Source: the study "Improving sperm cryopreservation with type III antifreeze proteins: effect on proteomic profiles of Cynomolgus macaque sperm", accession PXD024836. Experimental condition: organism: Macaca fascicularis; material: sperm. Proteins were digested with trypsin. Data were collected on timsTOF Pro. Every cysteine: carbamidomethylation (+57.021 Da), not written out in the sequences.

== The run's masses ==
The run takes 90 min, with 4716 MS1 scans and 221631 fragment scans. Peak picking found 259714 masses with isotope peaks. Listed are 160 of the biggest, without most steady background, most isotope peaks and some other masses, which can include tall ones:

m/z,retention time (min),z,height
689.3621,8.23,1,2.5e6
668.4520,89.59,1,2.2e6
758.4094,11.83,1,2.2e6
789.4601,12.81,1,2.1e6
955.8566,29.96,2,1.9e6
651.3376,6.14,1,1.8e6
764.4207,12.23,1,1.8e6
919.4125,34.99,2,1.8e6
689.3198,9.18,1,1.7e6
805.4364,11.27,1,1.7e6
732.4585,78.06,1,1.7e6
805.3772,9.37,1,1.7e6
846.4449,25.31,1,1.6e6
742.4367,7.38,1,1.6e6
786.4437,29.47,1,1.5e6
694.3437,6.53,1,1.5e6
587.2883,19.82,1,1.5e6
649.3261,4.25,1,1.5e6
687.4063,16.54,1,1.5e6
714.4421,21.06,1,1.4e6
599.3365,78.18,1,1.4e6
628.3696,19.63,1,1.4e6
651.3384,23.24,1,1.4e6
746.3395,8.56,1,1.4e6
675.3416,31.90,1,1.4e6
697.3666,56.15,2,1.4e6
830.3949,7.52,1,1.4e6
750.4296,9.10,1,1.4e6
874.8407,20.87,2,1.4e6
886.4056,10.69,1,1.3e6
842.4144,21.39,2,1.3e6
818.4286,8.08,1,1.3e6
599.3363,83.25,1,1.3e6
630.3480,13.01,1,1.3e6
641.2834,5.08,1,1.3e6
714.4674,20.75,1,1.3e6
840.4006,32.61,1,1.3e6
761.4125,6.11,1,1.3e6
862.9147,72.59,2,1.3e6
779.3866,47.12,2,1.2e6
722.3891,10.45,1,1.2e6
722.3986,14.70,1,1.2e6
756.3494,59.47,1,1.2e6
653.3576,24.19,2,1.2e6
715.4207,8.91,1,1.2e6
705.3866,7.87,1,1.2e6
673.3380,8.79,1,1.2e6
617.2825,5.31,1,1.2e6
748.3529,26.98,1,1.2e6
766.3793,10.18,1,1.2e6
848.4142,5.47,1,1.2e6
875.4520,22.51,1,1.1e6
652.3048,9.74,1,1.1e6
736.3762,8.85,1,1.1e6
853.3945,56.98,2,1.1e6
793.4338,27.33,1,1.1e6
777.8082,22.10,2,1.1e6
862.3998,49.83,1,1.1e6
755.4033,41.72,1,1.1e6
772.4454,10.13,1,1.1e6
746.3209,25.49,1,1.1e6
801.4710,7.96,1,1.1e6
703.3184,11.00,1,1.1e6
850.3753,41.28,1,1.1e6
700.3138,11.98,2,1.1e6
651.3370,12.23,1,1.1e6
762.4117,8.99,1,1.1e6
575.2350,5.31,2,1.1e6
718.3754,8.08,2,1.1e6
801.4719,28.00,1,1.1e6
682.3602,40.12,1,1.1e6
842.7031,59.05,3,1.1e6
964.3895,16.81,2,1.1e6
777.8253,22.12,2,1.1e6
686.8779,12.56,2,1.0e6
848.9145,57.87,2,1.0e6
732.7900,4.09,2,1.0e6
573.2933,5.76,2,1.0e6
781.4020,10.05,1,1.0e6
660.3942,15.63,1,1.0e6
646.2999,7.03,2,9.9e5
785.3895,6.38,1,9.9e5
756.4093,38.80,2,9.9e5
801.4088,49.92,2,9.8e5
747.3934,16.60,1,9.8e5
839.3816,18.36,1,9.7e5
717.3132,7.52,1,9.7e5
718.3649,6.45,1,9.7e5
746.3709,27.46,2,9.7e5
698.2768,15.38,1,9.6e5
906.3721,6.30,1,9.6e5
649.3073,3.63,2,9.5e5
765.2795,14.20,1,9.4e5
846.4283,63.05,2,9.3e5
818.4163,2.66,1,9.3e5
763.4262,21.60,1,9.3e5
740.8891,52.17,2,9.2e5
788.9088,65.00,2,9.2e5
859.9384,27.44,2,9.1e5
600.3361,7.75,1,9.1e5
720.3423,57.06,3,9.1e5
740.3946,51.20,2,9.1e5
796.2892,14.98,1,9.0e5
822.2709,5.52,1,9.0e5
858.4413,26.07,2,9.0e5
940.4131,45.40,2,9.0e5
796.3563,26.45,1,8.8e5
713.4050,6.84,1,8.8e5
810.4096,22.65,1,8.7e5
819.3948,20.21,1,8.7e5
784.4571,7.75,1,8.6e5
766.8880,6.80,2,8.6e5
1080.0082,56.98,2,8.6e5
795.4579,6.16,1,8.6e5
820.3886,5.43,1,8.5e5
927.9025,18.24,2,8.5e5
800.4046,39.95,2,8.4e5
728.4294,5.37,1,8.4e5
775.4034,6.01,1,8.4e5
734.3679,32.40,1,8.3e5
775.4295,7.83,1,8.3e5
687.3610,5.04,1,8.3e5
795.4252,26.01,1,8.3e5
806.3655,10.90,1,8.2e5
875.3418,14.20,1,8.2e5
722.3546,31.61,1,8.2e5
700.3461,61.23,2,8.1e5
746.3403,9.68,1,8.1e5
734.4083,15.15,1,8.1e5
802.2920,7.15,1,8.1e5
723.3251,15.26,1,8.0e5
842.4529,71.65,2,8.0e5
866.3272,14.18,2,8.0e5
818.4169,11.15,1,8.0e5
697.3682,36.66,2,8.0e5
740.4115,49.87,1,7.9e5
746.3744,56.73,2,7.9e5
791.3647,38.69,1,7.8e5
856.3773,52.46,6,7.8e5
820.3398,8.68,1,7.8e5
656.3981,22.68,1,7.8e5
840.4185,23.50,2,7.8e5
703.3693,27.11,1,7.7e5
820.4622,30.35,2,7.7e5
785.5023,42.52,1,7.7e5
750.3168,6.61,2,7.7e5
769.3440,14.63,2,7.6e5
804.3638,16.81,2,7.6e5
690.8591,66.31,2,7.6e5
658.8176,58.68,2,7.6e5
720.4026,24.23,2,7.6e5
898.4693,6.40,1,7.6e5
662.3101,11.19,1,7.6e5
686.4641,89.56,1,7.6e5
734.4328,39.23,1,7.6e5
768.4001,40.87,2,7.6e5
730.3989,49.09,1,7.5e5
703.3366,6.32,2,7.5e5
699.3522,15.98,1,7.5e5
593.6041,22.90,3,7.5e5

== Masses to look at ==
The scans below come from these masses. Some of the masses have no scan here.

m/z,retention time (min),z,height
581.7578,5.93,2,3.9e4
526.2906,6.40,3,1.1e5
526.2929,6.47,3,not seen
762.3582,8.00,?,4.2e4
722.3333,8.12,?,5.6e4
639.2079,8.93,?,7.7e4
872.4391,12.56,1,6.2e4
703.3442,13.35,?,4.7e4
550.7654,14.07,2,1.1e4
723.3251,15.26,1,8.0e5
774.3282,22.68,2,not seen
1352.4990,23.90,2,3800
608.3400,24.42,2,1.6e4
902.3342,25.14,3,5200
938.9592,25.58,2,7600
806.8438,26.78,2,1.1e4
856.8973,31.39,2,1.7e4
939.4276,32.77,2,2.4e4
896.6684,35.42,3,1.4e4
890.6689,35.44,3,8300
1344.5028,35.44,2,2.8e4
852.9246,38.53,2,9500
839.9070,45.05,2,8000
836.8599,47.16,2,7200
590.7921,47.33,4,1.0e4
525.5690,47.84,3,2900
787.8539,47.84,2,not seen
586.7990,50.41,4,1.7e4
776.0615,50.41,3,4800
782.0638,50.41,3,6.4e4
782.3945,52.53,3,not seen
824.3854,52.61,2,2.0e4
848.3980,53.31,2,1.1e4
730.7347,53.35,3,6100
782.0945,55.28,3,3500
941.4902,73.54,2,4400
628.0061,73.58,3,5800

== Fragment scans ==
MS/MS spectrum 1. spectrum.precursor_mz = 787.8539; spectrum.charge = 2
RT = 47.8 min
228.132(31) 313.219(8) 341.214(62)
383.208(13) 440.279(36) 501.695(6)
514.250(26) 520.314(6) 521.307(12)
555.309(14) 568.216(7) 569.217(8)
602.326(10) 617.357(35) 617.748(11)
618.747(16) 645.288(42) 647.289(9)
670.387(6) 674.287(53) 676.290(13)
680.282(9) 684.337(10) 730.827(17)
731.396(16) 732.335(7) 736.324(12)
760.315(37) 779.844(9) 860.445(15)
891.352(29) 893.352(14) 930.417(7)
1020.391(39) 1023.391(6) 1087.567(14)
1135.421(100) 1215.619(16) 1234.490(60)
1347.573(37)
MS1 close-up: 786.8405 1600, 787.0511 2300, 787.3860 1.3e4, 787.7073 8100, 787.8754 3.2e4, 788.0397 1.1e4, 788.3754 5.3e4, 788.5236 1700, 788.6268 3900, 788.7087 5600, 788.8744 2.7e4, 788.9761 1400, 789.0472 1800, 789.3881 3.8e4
Candidate: NILVDEMDMMHAR [confident]
Fragment ions:
- 228.132: b2
- 313.219: a3
- 341.214: b3
- 383.208: y3
- 440.279: b4
- 501.695: y8-H2O++
- 514.250: y4
- 555.309: b5
- 568.216: y9++
- 617.748: y10++
- 645.288: y5
- 674.287: y11++
- 730.827: y12++
- 760.315: y6
- 891.352: y7
- 930.417: b8
- 1020.391: y8
- 1135.421: y9
- 1234.490: y10
- 1347.573: y11

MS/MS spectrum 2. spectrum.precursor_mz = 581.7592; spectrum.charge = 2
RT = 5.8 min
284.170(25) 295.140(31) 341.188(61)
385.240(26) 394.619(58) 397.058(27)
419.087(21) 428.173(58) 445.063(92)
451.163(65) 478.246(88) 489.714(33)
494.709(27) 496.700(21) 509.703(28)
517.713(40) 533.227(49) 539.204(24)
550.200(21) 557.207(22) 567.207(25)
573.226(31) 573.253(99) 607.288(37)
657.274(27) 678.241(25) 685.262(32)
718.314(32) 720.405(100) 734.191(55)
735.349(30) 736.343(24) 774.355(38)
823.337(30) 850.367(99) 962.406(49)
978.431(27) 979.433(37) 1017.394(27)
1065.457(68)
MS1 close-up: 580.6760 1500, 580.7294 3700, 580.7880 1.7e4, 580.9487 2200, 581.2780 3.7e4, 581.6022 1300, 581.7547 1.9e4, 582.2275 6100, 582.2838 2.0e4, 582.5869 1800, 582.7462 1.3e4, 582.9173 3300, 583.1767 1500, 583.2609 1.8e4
Candidate: PSQDQEHGHK [confident]
Fragment ions:
- 284.170: y2
- 295.140: b3-H2O
- 341.188: y3
- 428.173: b4
- 478.246: y4
- 489.714: y8++
- 533.227: y9++
- 539.204: b5-NH3
- 573.253: prec-NH3++
- 607.288: y5
- 657.274: a6
- 685.262: b6
- 718.314: y6-NH3
- 735.349: y6
- 850.367: y7
- 978.431: y8
- 1065.457: y9

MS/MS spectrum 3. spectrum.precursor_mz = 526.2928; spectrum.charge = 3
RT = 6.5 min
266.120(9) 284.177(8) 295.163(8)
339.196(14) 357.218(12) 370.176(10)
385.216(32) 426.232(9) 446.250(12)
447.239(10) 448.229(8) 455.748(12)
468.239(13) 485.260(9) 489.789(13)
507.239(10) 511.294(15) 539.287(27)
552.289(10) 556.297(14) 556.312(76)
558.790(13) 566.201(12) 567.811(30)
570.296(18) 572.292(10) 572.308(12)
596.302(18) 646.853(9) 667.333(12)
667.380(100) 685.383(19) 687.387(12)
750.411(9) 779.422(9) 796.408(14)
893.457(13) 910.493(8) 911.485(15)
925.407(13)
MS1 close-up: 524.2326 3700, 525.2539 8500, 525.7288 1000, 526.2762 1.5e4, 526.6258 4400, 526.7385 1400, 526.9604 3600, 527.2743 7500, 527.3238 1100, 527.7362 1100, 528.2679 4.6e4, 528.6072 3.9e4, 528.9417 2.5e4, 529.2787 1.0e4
Candidate: REVPGKPQLEQAPK [probable]
Fragment ions:
- 357.218: a3
- 385.216: b3
- 426.232: y4-NH3
- 447.239: y8-NH3++
- 455.748: y8++
- 468.239: int(PQLE)
- 511.294: a5
- 539.287: b5
- 567.811: b10++
- 572.308: y5
- 596.302: int(PQLEQ)
- 667.333: int(PQLEQA)
- 667.380: b6
- 685.383: y6
- 796.408: y7-NH3
- 893.457: y8-NH3
- 910.493: y8

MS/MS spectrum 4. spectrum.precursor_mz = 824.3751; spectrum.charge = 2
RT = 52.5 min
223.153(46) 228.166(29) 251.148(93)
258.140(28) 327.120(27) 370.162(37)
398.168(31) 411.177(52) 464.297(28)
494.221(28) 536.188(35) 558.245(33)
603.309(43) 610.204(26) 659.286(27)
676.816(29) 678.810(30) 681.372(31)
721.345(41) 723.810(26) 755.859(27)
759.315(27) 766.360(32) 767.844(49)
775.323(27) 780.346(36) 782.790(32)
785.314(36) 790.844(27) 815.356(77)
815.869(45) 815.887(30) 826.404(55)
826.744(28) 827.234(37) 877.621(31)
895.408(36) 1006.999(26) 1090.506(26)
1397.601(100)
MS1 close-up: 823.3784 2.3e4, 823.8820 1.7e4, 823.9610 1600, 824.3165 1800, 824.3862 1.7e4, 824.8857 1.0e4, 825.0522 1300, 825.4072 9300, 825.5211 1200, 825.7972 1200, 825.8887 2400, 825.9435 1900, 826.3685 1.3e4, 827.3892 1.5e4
Candidate: HLCFENLMEGIER [likely]
Fragment ions:
- 223.153: a2
- 251.148: b2
- 411.177: b3
- 558.245: b4
- 603.309: y5
- 755.859: y12++
- 815.869: prec-NH3++
- 1090.506: y9
- 1397.601: y11

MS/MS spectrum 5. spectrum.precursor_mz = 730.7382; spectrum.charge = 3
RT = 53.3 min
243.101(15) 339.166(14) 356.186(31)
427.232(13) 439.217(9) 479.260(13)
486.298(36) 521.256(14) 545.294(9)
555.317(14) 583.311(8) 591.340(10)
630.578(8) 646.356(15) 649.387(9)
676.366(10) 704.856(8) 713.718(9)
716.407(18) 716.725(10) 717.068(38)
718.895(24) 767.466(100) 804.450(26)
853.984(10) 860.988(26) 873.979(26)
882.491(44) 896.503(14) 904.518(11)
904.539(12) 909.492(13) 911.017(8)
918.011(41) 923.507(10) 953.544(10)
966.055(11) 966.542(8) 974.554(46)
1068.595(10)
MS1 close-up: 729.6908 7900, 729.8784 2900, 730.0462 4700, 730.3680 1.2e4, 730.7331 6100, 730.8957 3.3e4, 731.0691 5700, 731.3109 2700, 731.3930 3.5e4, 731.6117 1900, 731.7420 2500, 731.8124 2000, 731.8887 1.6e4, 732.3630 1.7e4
Candidate: NQLAGVK[Carbamyl]QQLYHPALPTLR [probable]
Fragment ions:
- 339.166: b3-NH3
- 356.186: b3
- 427.232: b4
- 486.298: y4
- 583.311: b6
- 646.356: y11-NH3++
- 718.895: y12++
- 767.466: y7
- 804.450: y13++
- 853.984: y14++
- 873.979: y15-NH3++
- 882.491: b8
- 904.539: y8
- 909.492: y16-NH3++
- 918.011: y16++
- 966.055: y17-NH3++
- 974.554: y17++

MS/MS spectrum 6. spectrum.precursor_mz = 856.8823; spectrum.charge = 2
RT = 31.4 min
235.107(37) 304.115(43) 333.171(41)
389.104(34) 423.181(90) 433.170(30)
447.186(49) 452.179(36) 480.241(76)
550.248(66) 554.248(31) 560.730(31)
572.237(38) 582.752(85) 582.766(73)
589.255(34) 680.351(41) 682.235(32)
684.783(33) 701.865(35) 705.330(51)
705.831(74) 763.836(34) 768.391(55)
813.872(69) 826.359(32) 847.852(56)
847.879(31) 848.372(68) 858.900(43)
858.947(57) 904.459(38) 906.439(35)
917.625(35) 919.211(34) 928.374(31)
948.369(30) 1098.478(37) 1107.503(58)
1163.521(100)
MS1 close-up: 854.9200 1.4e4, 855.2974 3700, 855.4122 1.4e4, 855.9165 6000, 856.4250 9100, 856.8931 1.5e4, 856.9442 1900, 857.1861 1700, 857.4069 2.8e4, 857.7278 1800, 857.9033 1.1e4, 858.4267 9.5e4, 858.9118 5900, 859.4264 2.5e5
Candidate: STDFVGDSHSSIFDAK [probable]
Fragment ions:
- 304.115: b3
- 333.171: y3
- 433.170: b4-H2O
- 480.241: y4
- 550.248: b5
- 560.730: b11++
- 589.255: b6-H2O
- 680.351: y6
- 705.330: y13++
- 705.831: y13++ 13C
- 847.879: prec-H2O++
- 848.372: prec-NH3++
- 904.459: y8
- 928.374: b9-H2O
- 1163.521: y11

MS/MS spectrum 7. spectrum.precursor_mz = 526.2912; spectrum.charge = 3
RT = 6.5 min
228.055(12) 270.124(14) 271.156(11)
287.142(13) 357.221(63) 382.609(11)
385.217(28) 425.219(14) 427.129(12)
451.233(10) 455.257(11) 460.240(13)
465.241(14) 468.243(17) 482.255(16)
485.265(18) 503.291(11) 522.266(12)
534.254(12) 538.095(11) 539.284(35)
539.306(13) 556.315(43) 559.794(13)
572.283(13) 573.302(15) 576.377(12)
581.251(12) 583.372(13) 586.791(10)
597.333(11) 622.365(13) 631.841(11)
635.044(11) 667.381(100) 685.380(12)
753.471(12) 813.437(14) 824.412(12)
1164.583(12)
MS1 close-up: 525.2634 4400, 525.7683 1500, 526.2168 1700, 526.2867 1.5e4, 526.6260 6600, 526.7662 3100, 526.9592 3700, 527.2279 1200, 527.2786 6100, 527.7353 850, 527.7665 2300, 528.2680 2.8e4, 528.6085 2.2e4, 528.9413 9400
Same precursor as scan 3 and at about the same time. The peaks in common include that scan's b3, b5, b6 and y6.
Candidate: REVPGKPQLEQAPK [confident]
Fragment ions:
- 357.221: a3
- 385.217: b3
- 465.241: b4-NH3
- 468.243: int(PQLE)
- 503.291: b9++
- 522.266: b5-NH3
- 539.284: b5
- 539.306: y10-H2O++
- 631.841: b11++
- 667.381: b6
- 685.380: y6
- 813.437: y7

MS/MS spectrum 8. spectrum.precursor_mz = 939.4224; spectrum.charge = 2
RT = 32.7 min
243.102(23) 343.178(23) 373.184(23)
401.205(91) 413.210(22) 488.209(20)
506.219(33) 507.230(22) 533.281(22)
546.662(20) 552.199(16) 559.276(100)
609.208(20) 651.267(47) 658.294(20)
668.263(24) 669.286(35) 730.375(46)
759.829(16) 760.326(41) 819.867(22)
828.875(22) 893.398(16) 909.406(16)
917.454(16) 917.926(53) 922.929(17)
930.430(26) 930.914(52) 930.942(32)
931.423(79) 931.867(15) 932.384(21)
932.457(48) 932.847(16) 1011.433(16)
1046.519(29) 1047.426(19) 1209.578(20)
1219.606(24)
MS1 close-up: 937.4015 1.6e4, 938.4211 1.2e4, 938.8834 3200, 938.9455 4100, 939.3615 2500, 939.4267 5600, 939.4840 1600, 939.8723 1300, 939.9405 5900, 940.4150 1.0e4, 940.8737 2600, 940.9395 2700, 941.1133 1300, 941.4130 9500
Candidate: GFSVDYYNTTK[Carbamyl]GTPER [possible]
Fragment ions:
- 373.184: b4-H2O
- 401.205: y3
- 488.209: b5-H2O
- 506.219: b5
- 559.276: y5
- 651.267: b6-H2O
- 669.286: b6
- 730.375: y6
- 828.875: y14-NH3++
- 930.430: prec-H2O++
- 930.914: prec-NH3++
- 931.423: prec-NH3++ 13C
- 932.457: y8
- 1046.519: y9
- 1047.426: b9
- 1209.578: y10

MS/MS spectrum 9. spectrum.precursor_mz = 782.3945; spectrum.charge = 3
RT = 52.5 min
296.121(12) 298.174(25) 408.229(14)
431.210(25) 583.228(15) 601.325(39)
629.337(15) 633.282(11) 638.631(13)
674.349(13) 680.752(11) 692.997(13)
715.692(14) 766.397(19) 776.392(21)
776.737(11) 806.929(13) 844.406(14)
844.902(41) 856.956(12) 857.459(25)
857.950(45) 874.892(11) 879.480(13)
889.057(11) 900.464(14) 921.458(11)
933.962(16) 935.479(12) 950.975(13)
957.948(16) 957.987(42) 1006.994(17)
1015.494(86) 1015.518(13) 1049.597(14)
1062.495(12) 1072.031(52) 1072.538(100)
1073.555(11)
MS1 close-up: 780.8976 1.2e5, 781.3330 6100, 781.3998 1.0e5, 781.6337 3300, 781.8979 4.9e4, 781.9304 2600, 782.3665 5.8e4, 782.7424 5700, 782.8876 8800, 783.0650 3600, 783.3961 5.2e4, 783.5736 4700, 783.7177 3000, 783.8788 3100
Candidate: TTLDN[Deamidated]STTVQYAGLLHHLTMK [probable]; else TTLDNSTTVQ[Deamidated]YAGLLHHLTMK [unlikely]
Fragment ions, taking the likeliest candidate:
- 298.174: b3-H2O
- 431.210: b4
- 629.337: y5
- 633.282: b6
- 766.397: y6
- 776.392: prec-H2O+++
- 856.956: y15++
- 879.480: y7
- 900.464: y16++
- 957.987: y17++
- 1006.994: y18-NH3++
- 1015.494: y18++
- 1049.597: y9
- 1062.495: b10
- 1072.031: y19++
- 1072.538: y19++ 13C

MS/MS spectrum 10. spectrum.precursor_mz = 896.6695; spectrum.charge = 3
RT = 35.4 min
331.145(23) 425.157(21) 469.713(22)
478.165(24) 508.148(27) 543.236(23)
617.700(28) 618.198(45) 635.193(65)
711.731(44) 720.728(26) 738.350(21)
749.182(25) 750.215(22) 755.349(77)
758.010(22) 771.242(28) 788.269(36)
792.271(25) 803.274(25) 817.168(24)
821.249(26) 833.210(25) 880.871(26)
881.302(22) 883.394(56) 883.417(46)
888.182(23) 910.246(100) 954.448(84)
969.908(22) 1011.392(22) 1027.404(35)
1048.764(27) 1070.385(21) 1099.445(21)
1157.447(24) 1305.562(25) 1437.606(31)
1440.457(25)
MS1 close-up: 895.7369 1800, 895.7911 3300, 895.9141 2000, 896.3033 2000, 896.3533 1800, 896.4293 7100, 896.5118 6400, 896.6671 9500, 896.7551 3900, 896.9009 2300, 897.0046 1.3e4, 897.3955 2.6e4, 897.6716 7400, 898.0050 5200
Candidate: DTCEEDCPGSTMGYMAQSTQYEK [probable]
Fragment ions:
- 543.236: y9++
- 635.193: b5
- 750.215: b6
- 755.349: y6
- 880.871: y16-H2O++
- 883.417: y7
- 910.246: b7
- 954.448: y8
- 969.908: y17++
- 1027.404: y18++
- 1305.562: y11
- 1440.457: b13

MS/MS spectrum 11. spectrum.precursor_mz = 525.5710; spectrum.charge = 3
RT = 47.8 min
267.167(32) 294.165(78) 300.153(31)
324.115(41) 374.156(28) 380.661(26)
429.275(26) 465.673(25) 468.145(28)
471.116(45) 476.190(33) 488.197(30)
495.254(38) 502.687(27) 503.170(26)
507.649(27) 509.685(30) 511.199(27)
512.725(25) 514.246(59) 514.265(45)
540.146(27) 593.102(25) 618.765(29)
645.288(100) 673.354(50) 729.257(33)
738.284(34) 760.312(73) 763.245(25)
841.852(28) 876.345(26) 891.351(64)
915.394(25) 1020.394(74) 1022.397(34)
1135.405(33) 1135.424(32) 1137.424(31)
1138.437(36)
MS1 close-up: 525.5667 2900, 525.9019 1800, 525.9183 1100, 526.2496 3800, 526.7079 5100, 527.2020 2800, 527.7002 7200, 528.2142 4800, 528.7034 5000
Same neutral mass as scan 1, at another charge and at about the same time. Recurring here: scan 1's y4, y5, y6, y7, y8 and y9.
Candidate: NILVDEMDMMHAR [confident]
Fragment ions:
- 380.661: y6++
- 514.246: y4
- 645.288: y5
- 760.312: y6
- 891.351: y7
- 1020.394: y8
- 1135.424: y9

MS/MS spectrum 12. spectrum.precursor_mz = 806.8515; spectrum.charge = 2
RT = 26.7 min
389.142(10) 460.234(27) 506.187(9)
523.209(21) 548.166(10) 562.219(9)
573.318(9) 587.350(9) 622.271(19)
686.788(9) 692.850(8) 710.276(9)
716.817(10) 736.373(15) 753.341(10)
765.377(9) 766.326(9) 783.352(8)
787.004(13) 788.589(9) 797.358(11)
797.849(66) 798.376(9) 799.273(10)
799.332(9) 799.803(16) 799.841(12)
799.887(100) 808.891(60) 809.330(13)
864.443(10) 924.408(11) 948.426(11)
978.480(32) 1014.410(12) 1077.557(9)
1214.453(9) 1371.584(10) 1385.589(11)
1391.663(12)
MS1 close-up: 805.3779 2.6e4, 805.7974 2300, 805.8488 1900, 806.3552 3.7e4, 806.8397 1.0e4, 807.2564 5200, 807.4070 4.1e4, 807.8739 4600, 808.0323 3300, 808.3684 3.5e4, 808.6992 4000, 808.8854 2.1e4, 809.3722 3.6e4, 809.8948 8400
Candidate: QVLEESAFEEM[Oxidation]ER [possible]
Fragment ions:
- 562.219: y4-H2O
- 797.849: prec-H2O++
- 1014.410: y8
- 1385.589: y11

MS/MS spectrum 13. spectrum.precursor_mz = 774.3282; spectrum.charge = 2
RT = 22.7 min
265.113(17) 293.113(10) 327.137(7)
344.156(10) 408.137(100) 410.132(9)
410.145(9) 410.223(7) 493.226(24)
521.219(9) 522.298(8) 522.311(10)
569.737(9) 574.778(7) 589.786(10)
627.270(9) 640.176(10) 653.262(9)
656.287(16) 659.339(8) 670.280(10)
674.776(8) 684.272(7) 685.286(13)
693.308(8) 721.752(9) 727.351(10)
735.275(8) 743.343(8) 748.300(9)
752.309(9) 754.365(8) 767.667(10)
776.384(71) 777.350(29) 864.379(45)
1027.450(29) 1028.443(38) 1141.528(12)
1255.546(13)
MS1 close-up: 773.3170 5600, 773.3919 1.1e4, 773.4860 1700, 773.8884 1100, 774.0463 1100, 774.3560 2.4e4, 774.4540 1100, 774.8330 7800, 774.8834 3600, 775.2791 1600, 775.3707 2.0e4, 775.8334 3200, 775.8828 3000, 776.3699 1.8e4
Candidate: YEDLYSNCENLK [probable]
Fragment ions:
- 265.113: a2
- 293.113: b2
- 408.137: b3
- 493.226: a4
- 521.219: b4
- 656.287: a5
- 684.272: b5
- 777.350: y6
- 864.379: y7
- 1027.450: y8
- 1255.546: y10

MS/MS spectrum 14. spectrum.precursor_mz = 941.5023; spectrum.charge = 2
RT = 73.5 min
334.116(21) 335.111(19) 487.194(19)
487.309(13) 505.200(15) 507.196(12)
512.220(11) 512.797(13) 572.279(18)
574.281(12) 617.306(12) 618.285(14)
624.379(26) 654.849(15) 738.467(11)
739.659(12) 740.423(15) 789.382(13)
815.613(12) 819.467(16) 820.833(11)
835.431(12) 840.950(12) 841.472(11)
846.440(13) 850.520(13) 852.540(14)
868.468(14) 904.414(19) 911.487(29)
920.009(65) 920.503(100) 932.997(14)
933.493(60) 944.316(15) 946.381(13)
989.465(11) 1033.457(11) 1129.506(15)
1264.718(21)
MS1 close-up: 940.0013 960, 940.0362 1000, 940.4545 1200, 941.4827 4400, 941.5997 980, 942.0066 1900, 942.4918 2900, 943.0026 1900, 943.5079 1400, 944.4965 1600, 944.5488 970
Candidate: SNMATLK[Carbamyl]DQLIHNLLK [possible]
Fragment ions:
- 487.194: b5-H2O
- 487.309: y4
- 505.200: b5
- 618.285: b6
- 624.379: y5
- 789.382: b7
- 868.468: b15++
- 904.414: b8
- 932.997: prec-NH3++
- 1264.718: y10

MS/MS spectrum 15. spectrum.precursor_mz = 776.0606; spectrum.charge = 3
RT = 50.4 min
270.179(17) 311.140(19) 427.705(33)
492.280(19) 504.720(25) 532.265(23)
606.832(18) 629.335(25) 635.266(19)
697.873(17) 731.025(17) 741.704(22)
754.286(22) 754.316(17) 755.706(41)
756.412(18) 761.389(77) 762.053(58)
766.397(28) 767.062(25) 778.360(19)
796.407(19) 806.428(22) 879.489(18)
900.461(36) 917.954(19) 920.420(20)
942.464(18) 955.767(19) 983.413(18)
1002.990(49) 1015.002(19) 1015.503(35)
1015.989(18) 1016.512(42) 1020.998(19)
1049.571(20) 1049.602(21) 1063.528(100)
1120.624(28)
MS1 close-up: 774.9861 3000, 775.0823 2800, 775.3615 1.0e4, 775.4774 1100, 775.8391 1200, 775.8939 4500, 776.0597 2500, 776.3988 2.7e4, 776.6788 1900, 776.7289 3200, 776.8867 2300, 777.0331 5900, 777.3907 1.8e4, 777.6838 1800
Candidate: T[Dehydrated]TLDNSTTVQYAGLLHHLTMK [unlikely]; else TT[Dehydrated]LDNSTTVQYAGLLHHLTMK [unlikely]
Fragment ions, taking the likeliest candidate:
- 270.179: a3
- 492.280: y4
- 629.335: y5
- 697.873: y12-NH3++
- 766.397: y6
- 806.428: y14++
- 879.489: y7
- 900.461: y16++
- 917.954: b17++
- 1015.002: y18++
- 1015.503: y18++ 13C
- 1016.512: b19-NH3++
- 1049.602: y9
- 1120.624: y10

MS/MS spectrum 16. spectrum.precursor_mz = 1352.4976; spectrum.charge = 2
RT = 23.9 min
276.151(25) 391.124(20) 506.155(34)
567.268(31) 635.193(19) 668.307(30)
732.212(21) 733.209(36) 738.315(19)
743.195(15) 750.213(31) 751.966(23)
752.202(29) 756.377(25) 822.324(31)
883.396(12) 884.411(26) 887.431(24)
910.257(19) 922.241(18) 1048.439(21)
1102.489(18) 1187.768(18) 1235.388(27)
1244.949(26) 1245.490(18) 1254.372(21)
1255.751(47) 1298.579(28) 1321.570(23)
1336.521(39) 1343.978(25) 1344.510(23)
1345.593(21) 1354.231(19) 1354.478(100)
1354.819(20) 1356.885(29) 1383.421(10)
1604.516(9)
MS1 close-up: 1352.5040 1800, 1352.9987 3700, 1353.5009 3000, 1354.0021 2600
Against scan 10, this peptide measures about 15.99 Da heavier. Recurring here: that scan's b5, b6 and b7. Moved by the same mass: scan 10's y11 to 1321.570.
Candidate: DTCEEDCPGSTMGYM[Oxidation]AQSTQYEK [probable]
Fragment ions:
- 276.151: y2
- 391.124: int(TCE)
- 506.155: b4
- 567.268: y4
- 635.193: b5
- 668.307: y5
- 732.212: b6-H2O
- 738.315: y6-NH3
- 750.213: b6
- 883.396: y7
- 910.257: b7
- 1321.570: y11
- 1343.978: prec-NH3++
- 1383.421: b12

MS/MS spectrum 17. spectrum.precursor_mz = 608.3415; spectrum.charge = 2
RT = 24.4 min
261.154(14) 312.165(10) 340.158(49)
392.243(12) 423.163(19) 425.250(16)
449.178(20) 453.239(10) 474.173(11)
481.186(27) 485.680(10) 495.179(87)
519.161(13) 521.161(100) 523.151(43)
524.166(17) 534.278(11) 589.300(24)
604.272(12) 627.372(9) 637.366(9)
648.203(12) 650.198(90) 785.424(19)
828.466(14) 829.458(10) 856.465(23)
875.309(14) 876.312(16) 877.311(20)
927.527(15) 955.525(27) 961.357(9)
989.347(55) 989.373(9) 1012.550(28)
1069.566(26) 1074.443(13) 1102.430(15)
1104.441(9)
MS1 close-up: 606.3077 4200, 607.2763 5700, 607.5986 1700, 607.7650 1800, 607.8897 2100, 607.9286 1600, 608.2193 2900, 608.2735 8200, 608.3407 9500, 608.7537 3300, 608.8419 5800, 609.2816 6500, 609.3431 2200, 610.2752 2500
Candidate: GVVELRMAVNK [possible]
Fragment ions:
- 261.154: y2
- 637.366: b6-NH3
- 785.424: b7
- 828.466: a8
- 856.465: b8
- 927.527: a9
- 955.525: b9
- 1069.566: b10

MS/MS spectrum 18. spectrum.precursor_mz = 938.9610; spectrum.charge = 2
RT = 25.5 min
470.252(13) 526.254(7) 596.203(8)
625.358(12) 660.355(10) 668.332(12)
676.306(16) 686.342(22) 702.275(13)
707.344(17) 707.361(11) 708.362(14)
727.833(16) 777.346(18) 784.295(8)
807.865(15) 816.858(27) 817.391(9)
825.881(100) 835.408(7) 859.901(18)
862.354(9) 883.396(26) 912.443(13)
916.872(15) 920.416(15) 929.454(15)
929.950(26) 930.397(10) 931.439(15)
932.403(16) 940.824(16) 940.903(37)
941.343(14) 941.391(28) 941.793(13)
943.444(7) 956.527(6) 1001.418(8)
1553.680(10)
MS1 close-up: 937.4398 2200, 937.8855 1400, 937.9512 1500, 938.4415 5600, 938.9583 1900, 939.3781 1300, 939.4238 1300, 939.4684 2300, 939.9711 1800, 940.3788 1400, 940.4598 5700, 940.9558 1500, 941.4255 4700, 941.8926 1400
Candidate: IIPTTCEQVQGTSDLSK [probable]
Fragment ions:
- 668.332: b6-H2O
- 676.306: y12++
- 686.342: b6
- 707.361: y7
- 777.346: y14++
- 816.858: y15-H2O++
- 817.391: y8-H2O
- 825.881: y15++
- 835.408: y8
- 929.950: prec-H2O++
- 943.444: b8
- 1553.680: y14

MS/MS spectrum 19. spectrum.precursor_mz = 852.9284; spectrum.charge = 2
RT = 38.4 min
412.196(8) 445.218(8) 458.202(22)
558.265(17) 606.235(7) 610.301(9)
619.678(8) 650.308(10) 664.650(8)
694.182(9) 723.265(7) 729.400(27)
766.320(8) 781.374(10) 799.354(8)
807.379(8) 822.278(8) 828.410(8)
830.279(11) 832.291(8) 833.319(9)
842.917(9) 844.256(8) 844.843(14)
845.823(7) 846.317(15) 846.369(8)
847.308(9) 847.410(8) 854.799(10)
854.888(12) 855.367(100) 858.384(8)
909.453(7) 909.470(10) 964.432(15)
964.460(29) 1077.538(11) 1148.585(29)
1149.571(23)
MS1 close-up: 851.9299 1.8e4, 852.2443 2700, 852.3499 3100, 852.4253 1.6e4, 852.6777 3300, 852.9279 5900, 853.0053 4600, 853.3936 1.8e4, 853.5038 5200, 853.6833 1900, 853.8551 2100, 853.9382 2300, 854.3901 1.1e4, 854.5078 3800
Candidate: SCPLVALSVQSTAESR [probable]
Fragment ions:
- 458.202: b4
- 610.301: b6-H2O
- 650.308: y6
- 729.400: y14++
- 828.410: b8
- 909.470: b9-H2O
- 964.460: y9
- 1077.538: y10
- 1148.585: y11

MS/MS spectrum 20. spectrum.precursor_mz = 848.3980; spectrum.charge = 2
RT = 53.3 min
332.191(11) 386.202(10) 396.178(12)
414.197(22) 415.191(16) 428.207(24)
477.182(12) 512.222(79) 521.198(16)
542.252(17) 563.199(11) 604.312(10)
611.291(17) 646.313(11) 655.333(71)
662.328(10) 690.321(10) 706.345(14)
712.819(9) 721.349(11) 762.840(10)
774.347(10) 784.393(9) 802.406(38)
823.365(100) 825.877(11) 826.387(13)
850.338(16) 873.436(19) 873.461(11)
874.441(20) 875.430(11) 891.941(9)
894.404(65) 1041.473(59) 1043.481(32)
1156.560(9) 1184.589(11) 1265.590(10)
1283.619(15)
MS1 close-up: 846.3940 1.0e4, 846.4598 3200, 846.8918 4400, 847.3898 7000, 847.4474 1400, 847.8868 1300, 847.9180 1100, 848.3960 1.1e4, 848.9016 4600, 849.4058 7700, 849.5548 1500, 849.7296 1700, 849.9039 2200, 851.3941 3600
Candidate: GGAEVQIFAPDVPQMH [probable]
Fragment ions:
- 332.191: int(IFA)
- 386.202: a5
- 396.178: b5-H2O
- 414.197: b5
- 428.207: int(AEVQ)
- 512.222: y4
- 542.252: b6
- 611.291: y5
- 655.333: b7
- 784.393: b8-H2O
- 802.406: b8
- 823.365: y7
- 873.436: b9
- 874.441: b9 13C
- 894.404: y8
- 1041.473: y9
- 1184.589: b12
- 1265.590: y11-NH3

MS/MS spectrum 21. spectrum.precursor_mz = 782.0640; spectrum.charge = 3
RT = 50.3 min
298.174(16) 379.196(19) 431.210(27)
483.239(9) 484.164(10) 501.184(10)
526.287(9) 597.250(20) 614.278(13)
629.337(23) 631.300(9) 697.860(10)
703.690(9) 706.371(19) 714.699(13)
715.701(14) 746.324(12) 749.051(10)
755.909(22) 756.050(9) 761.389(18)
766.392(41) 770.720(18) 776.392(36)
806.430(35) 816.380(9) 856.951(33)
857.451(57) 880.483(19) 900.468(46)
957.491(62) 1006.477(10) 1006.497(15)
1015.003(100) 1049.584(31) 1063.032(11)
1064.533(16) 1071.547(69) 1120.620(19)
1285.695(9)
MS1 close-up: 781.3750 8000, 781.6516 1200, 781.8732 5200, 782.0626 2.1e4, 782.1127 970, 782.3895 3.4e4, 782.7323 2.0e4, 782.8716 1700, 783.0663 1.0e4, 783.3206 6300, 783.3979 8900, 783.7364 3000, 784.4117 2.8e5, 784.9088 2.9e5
Relative to scan 9, the neutral mass is about 0.99 Da lighter. Recurring here: scan 9's b4, y5, y6, y9, y15++ and y16++. Moved by the same mass, divided by the ion's charge: scan 9's y17++ to 957.491, y18++ to 1015.003, y19++ to 1071.547.
Candidate: TTLDNSTTVQYAGLLHHLTMK [confident]
Fragment ions:
- 298.174: b3-H2O
- 379.196: y3
- 431.210: b4
- 614.278: b6-H2O
- 629.337: y5
- 697.860: y12-NH3++
- 706.371: y12++
- 714.699: y19+++
- 755.909: y13++
- 766.392: y6
- 776.392: prec-NH3+++
- 806.430: y14++
- 856.951: y15++
- 857.451: y15++ 13C
- 900.468: y16++
- 957.491: y17++
- 1006.497: y18-NH3++
- 1015.003: y18++
- 1049.584: y9
- 1063.032: y19-NH3++
- 1071.547: y19++
- 1120.620: y10

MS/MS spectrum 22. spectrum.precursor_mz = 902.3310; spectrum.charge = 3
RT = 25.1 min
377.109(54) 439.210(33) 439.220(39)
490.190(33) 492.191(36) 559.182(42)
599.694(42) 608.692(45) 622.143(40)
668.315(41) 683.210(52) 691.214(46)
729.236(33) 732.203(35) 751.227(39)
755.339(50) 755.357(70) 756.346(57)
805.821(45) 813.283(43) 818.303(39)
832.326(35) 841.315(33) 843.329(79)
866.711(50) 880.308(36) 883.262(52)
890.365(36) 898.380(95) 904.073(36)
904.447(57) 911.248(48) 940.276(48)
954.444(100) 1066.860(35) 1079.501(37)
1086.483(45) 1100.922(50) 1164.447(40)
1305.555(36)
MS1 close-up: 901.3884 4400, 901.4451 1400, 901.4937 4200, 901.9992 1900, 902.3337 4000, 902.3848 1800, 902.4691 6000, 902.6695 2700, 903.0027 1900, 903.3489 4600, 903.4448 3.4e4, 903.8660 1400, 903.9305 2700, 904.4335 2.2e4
Candidate: DTCEEDCPGSTM[Oxidation]GYMAQSTQYEK with an M+1 precursor [likely]; else DTCEEDCPGSTMGYM[Oxidation]AQSTQYEK with an M+1 precursor [unlikely]
Fragment ions, taking the likeliest candidate:
- 377.109: b3
- 439.220: y3
- 490.190: int(PGSTM[Oxidation])
- 668.315: y5
- 732.203: b6-H2O
- 755.357: y6
- 954.444: y8
- 1164.447: y20++
- 1305.555: y11

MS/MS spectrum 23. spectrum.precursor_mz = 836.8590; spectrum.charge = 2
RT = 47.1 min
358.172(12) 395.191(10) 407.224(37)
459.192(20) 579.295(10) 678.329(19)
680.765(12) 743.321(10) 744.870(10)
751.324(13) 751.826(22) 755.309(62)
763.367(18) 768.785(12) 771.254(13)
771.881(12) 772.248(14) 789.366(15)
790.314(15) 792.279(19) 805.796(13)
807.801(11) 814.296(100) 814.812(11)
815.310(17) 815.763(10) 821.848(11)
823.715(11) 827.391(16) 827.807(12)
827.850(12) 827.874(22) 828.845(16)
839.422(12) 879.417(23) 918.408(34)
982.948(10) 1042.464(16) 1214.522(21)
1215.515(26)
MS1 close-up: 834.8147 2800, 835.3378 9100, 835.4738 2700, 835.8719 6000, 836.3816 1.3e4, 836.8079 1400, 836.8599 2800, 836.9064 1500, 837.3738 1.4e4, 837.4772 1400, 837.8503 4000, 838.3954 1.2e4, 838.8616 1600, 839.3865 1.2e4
Candidate: GNWTGDYQDGTAPYK [likely]
Fragment ions:
- 407.224: y3
- 459.192: b4
- 579.295: y5
- 751.324: y13++
- 751.826: y13++ 13C
- 827.850: prec-H2O++
- 879.417: y8
- 1042.464: y9
- 1214.522: y11
- 1215.515: y11 13C

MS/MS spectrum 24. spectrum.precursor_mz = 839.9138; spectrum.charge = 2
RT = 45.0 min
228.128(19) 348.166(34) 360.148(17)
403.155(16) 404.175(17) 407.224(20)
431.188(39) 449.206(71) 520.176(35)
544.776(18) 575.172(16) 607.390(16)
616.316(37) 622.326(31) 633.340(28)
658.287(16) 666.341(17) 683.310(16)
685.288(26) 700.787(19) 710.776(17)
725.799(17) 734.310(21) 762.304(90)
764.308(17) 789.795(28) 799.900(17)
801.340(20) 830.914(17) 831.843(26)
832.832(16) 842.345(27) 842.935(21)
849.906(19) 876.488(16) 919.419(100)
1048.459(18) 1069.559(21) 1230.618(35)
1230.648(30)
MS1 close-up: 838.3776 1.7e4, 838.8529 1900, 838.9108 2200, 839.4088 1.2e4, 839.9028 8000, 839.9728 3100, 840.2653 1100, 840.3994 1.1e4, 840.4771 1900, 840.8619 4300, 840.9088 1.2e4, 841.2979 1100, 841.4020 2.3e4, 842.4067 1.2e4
Candidate: M[Oxidation]SLTPEQIENIYPK [probable]
Fragment ions:
- 348.166: b3
- 407.224: y3
- 431.188: b4-H2O
- 449.206: b4
- 666.341: y11++
- 830.914: prec-H2O++
- 876.488: y7
- 1230.648: y10

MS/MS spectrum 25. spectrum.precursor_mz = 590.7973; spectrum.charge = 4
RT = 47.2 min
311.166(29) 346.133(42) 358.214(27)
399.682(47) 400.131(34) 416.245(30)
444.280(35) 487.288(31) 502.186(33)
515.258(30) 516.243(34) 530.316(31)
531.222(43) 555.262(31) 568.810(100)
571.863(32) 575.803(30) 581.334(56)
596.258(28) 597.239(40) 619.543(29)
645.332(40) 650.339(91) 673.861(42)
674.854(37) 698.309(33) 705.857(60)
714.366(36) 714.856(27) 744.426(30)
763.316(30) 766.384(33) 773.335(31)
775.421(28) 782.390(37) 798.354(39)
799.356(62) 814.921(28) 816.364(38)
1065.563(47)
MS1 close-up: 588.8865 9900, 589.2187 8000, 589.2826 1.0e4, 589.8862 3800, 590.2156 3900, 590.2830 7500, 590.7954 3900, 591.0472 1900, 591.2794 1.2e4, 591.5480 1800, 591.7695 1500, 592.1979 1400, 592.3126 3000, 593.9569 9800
Compared with scan 21, this peptide measures about 15.99 Da heavier. Moved by the same mass, divided by the ion's charge: scan 21's y5 to 645.332, y6 to 782.390, y12++ to 714.366.
Candidate: TTLDNSTTVQYAGLLHHLTM[Oxidation]K [probable]
Fragment ions:
- 444.280: y4-CH4SO
- 568.810: y10++
- 581.334: y5-CH4SO
- 645.332: y5
- 650.339: y11++
- 705.857: y12-NH3++
- 714.366: y12++
- 782.390: y6
- 816.364: b8-H2O

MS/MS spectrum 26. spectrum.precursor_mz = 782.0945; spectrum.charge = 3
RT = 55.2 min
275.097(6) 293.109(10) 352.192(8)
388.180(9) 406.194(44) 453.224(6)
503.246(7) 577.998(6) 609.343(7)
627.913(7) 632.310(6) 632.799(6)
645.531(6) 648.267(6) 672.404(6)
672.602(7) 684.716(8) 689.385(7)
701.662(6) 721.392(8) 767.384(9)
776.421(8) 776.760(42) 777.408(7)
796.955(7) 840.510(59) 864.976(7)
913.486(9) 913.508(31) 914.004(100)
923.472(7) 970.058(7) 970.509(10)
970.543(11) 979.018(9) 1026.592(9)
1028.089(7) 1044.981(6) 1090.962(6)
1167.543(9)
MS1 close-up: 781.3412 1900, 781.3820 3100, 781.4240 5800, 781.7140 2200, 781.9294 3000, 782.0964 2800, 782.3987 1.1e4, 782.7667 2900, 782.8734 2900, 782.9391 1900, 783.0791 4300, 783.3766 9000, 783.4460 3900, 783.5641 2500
Candidate: EYLIPHSYYPLKPEIILQK [probable]
Fragment ions:
- 275.097: b2-H2O
- 293.109: b2
- 388.180: b3-H2O
- 406.194: b3
- 632.310: b10++
- 776.421: prec-NH3+++
- 840.510: y7
- 864.976: y14++
- 913.486: b15-H2O++
- 913.508: y15++
- 970.058: y16++
- 970.509: b16-NH3++
- 979.018: b16++
- 1026.592: y17++

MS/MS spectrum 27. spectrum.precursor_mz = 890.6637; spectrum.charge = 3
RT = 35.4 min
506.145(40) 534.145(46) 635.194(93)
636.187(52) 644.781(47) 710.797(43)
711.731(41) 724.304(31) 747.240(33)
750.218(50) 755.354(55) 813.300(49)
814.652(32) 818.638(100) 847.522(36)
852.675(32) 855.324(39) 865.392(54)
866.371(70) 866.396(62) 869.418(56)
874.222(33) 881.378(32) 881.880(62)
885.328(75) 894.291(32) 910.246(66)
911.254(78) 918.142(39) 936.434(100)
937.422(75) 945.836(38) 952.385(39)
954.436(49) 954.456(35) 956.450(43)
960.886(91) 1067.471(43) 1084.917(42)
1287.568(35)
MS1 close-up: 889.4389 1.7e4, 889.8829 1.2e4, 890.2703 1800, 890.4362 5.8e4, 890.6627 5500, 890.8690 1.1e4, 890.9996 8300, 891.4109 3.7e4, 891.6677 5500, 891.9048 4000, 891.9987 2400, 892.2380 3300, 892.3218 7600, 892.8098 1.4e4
Candidate: no peptide assigned

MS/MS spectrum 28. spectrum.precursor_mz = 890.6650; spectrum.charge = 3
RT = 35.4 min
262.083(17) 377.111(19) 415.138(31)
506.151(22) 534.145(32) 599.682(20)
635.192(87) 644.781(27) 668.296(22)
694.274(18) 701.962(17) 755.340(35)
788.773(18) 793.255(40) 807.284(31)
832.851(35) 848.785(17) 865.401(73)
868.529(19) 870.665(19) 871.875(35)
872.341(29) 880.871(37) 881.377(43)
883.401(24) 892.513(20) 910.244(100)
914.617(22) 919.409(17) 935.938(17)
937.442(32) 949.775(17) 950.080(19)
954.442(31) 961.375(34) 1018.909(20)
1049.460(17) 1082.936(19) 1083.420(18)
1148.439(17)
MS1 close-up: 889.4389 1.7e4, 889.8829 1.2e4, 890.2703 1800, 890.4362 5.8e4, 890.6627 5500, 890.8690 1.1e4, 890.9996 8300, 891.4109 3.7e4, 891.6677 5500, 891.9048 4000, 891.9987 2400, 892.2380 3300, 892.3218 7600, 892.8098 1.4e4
Candidate: DTCEEDCPGST[Dehydrated]MGYMAQSTQYEK [unlikely]; else DTCEEDCPGS[Dehydrated]TMGYMAQSTQYEK [unlikely]
Fragment ions, taking the likeliest candidate:
- 262.083: int(TC)
- 377.111: b3
- 506.151: b4
- 534.145: int(CEED)
- 635.192: b5
- 644.781: y11-NH3++
- 755.340: y6
- 865.401: y7-H2O
- 871.875: y16-H2O++
- 880.871: y16++
- 881.377: y16++ 13C
- 883.401: y7
- 910.244: b7
- 937.442: y8-NH3
- 954.442: y8
- 1082.936: y19++

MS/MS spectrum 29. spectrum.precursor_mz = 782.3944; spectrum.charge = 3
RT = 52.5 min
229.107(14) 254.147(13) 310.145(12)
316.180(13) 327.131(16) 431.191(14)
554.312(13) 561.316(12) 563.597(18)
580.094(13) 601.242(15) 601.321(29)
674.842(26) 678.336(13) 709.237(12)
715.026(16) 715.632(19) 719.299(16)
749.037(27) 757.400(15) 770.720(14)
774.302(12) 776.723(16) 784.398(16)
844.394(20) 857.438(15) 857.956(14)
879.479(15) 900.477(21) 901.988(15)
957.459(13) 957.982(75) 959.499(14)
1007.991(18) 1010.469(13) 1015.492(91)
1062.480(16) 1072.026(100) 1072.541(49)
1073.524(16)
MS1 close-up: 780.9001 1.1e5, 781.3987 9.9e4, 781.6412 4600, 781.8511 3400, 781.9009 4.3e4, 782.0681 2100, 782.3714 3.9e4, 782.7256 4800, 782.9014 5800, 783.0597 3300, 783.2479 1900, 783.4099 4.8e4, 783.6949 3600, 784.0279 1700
Same precursor as scan 9 and at about the same time. Recurring here: that scan's b10, y7, y16++, y17++, y18++ and y19++.
Candidate: TTLDN[Deamidated]STTVQYAGLLHHLTMK [possible]; else TTLDNSTTVQ[Deamidated]YAGLLHHLTMK [unlikely]
Fragment ions, taking the likeliest candidate:
- 316.180: b3
- 715.026: y19+++
- 776.723: prec-NH3+++
- 879.479: y7
- 900.477: y16++
- 957.982: y17++
- 1015.492: y18++
- 1062.480: b10
- 1072.026: y19++

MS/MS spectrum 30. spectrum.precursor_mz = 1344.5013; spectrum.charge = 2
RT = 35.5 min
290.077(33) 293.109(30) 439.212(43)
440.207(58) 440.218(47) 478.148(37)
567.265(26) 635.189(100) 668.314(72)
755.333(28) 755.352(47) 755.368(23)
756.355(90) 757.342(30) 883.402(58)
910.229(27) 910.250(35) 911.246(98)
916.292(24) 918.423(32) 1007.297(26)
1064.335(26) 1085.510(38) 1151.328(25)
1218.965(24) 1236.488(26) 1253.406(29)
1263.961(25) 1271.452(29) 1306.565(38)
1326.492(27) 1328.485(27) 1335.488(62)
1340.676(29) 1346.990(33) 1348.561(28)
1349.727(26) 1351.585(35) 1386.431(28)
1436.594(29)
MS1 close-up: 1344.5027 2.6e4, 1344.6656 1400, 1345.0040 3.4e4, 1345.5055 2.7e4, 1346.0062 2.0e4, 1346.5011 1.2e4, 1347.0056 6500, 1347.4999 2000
Same neutral mass as scan 10, in a different charge state and at about the same time. Recurring here: scan 10's b5, b7, y6 and y7.
Candidate: DTCEEDCPGSTMGYMAQSTQYEK [confident]
Fragment ions:
- 439.212: y3
- 567.265: y4
- 635.189: b5
- 668.314: y5
- 755.352: y6
- 883.402: y7
- 910.250: b7
- 1007.297: b8
- 1064.335: b9
- 1085.510: y9
- 1151.328: b10
- 1236.488: y21++
- 1335.488: prec-H2O++
- 1436.594: y12

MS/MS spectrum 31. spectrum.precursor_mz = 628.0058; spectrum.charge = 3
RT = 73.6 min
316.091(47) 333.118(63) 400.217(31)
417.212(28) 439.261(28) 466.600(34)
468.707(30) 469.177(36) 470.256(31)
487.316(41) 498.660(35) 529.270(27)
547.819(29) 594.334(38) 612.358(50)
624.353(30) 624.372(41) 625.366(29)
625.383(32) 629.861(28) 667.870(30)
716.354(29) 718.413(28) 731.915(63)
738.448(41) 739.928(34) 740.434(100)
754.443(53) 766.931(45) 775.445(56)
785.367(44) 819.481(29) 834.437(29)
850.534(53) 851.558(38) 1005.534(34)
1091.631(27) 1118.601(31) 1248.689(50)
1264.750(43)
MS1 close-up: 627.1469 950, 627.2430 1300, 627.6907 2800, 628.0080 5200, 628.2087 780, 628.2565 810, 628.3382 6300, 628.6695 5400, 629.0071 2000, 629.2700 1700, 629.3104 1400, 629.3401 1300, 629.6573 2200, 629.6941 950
Candidate: SNMATLK[Carbamyl]DQLIHNLLK [unlikely]
Fragment ions:
- 316.091: b3-NH3
- 333.118: b3
- 417.212: int(MATL)
- 470.256: int(DQLI)
- 487.316: y4
- 624.353: y10-NH3++
- 624.372: y5
- 739.928: y12++
- 766.931: y13-NH3++
- 775.445: y13++
- 850.534: y7

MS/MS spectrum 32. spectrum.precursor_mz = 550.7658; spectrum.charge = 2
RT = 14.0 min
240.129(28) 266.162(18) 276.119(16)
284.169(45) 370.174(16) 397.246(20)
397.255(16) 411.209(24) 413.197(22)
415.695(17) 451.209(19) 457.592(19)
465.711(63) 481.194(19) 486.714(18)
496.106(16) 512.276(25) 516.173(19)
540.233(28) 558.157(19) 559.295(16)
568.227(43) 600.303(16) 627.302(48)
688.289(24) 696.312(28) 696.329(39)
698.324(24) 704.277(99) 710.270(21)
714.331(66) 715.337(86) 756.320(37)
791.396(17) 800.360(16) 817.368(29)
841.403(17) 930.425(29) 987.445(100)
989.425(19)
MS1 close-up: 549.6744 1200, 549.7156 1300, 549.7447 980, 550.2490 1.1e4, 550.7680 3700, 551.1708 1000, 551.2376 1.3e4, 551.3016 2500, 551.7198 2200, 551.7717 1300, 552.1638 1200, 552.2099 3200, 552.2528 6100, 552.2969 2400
Candidate: LGS[Dehydrated]FSDDLHK [possible]; else LGSFS[Dehydrated]DDLHK [unlikely]
Fragment ions, taking the likeliest candidate:
- 240.129: b3
- 284.169: y2
- 397.255: y3
- 465.711: y8++
- 512.276: y4
- 627.302: y5
- 696.329: y6-H2O
- 704.277: b7
- 714.331: y6
- 817.368: b8
- 930.425: y8
- 987.445: y9

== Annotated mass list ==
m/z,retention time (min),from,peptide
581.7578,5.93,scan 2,PSQDQEHGHK
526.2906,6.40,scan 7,REVPGKPQLEQAPK
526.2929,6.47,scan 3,REVPGKPQLEQAPK
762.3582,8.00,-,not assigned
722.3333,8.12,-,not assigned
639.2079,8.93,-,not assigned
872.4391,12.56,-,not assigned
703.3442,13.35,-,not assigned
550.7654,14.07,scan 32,LGS[Dehydrated]FSDDLHK (site uncertain)
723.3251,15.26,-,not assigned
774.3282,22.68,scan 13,YEDLYSNCENLK
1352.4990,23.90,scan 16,DTCEEDCPGSTMGYM[Oxidation]AQSTQYEK
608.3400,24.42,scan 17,GVVELRMAVNK (uncertain)
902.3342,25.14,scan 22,DTCEEDCPGSTM[Oxidation]GYMAQSTQYEK with an M+1 precursor (site uncertain)
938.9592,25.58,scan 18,IIPTTCEQVQGTSDLSK
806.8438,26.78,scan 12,QVLEESAFEEM[Oxidation]ER (uncertain)
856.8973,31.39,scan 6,STDFVGDSHSSIFDAK
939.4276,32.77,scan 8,GFSVDYYNTTK[Carbamyl]GTPER (only a guess)
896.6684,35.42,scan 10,DTCEEDCPGSTMGYMAQSTQYEK
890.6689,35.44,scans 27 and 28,DTCEEDCPGST[Dehydrated]MGYMAQSTQYEK (only a guess)
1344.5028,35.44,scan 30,DTCEEDCPGSTMGYMAQSTQYEK
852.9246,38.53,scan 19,SCPLVALSVQSTAESR
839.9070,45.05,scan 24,M[Oxidation]SLTPEQIENIYPK
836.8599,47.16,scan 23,GNWTGDYQDGTAPYK (uncertain)
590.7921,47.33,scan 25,TTLDNSTTVQYAGLLHHLTM[Oxidation]K
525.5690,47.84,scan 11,NILVDEMDMMHAR
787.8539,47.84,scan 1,NILVDEMDMMHAR
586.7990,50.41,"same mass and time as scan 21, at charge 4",TTLDNSTTVQYAGLLHHLTMK
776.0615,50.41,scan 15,T[Dehydrated]TLDNSTTVQYAGLLHHLTMK (only a guess)
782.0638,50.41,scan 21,TTLDNSTTVQYAGLLHHLTMK
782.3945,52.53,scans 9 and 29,TTLDN[Deamidated]STTVQYAGLLHHLTMK (site uncertain)
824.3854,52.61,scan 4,HLCFENLMEGIER (uncertain)
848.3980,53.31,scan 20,GGAEVQIFAPDVPQMH
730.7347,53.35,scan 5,NQLAGVK[Carbamyl]QQLYHPALPTLR
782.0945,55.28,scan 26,EYLIPHSYYPLKPEIILQK
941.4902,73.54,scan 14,SNMATLK[Carbamyl]DQLIHNLLK (only a guess)
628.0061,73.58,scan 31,SNMATLK[Carbamyl]DQLIHNLLK (only a guess)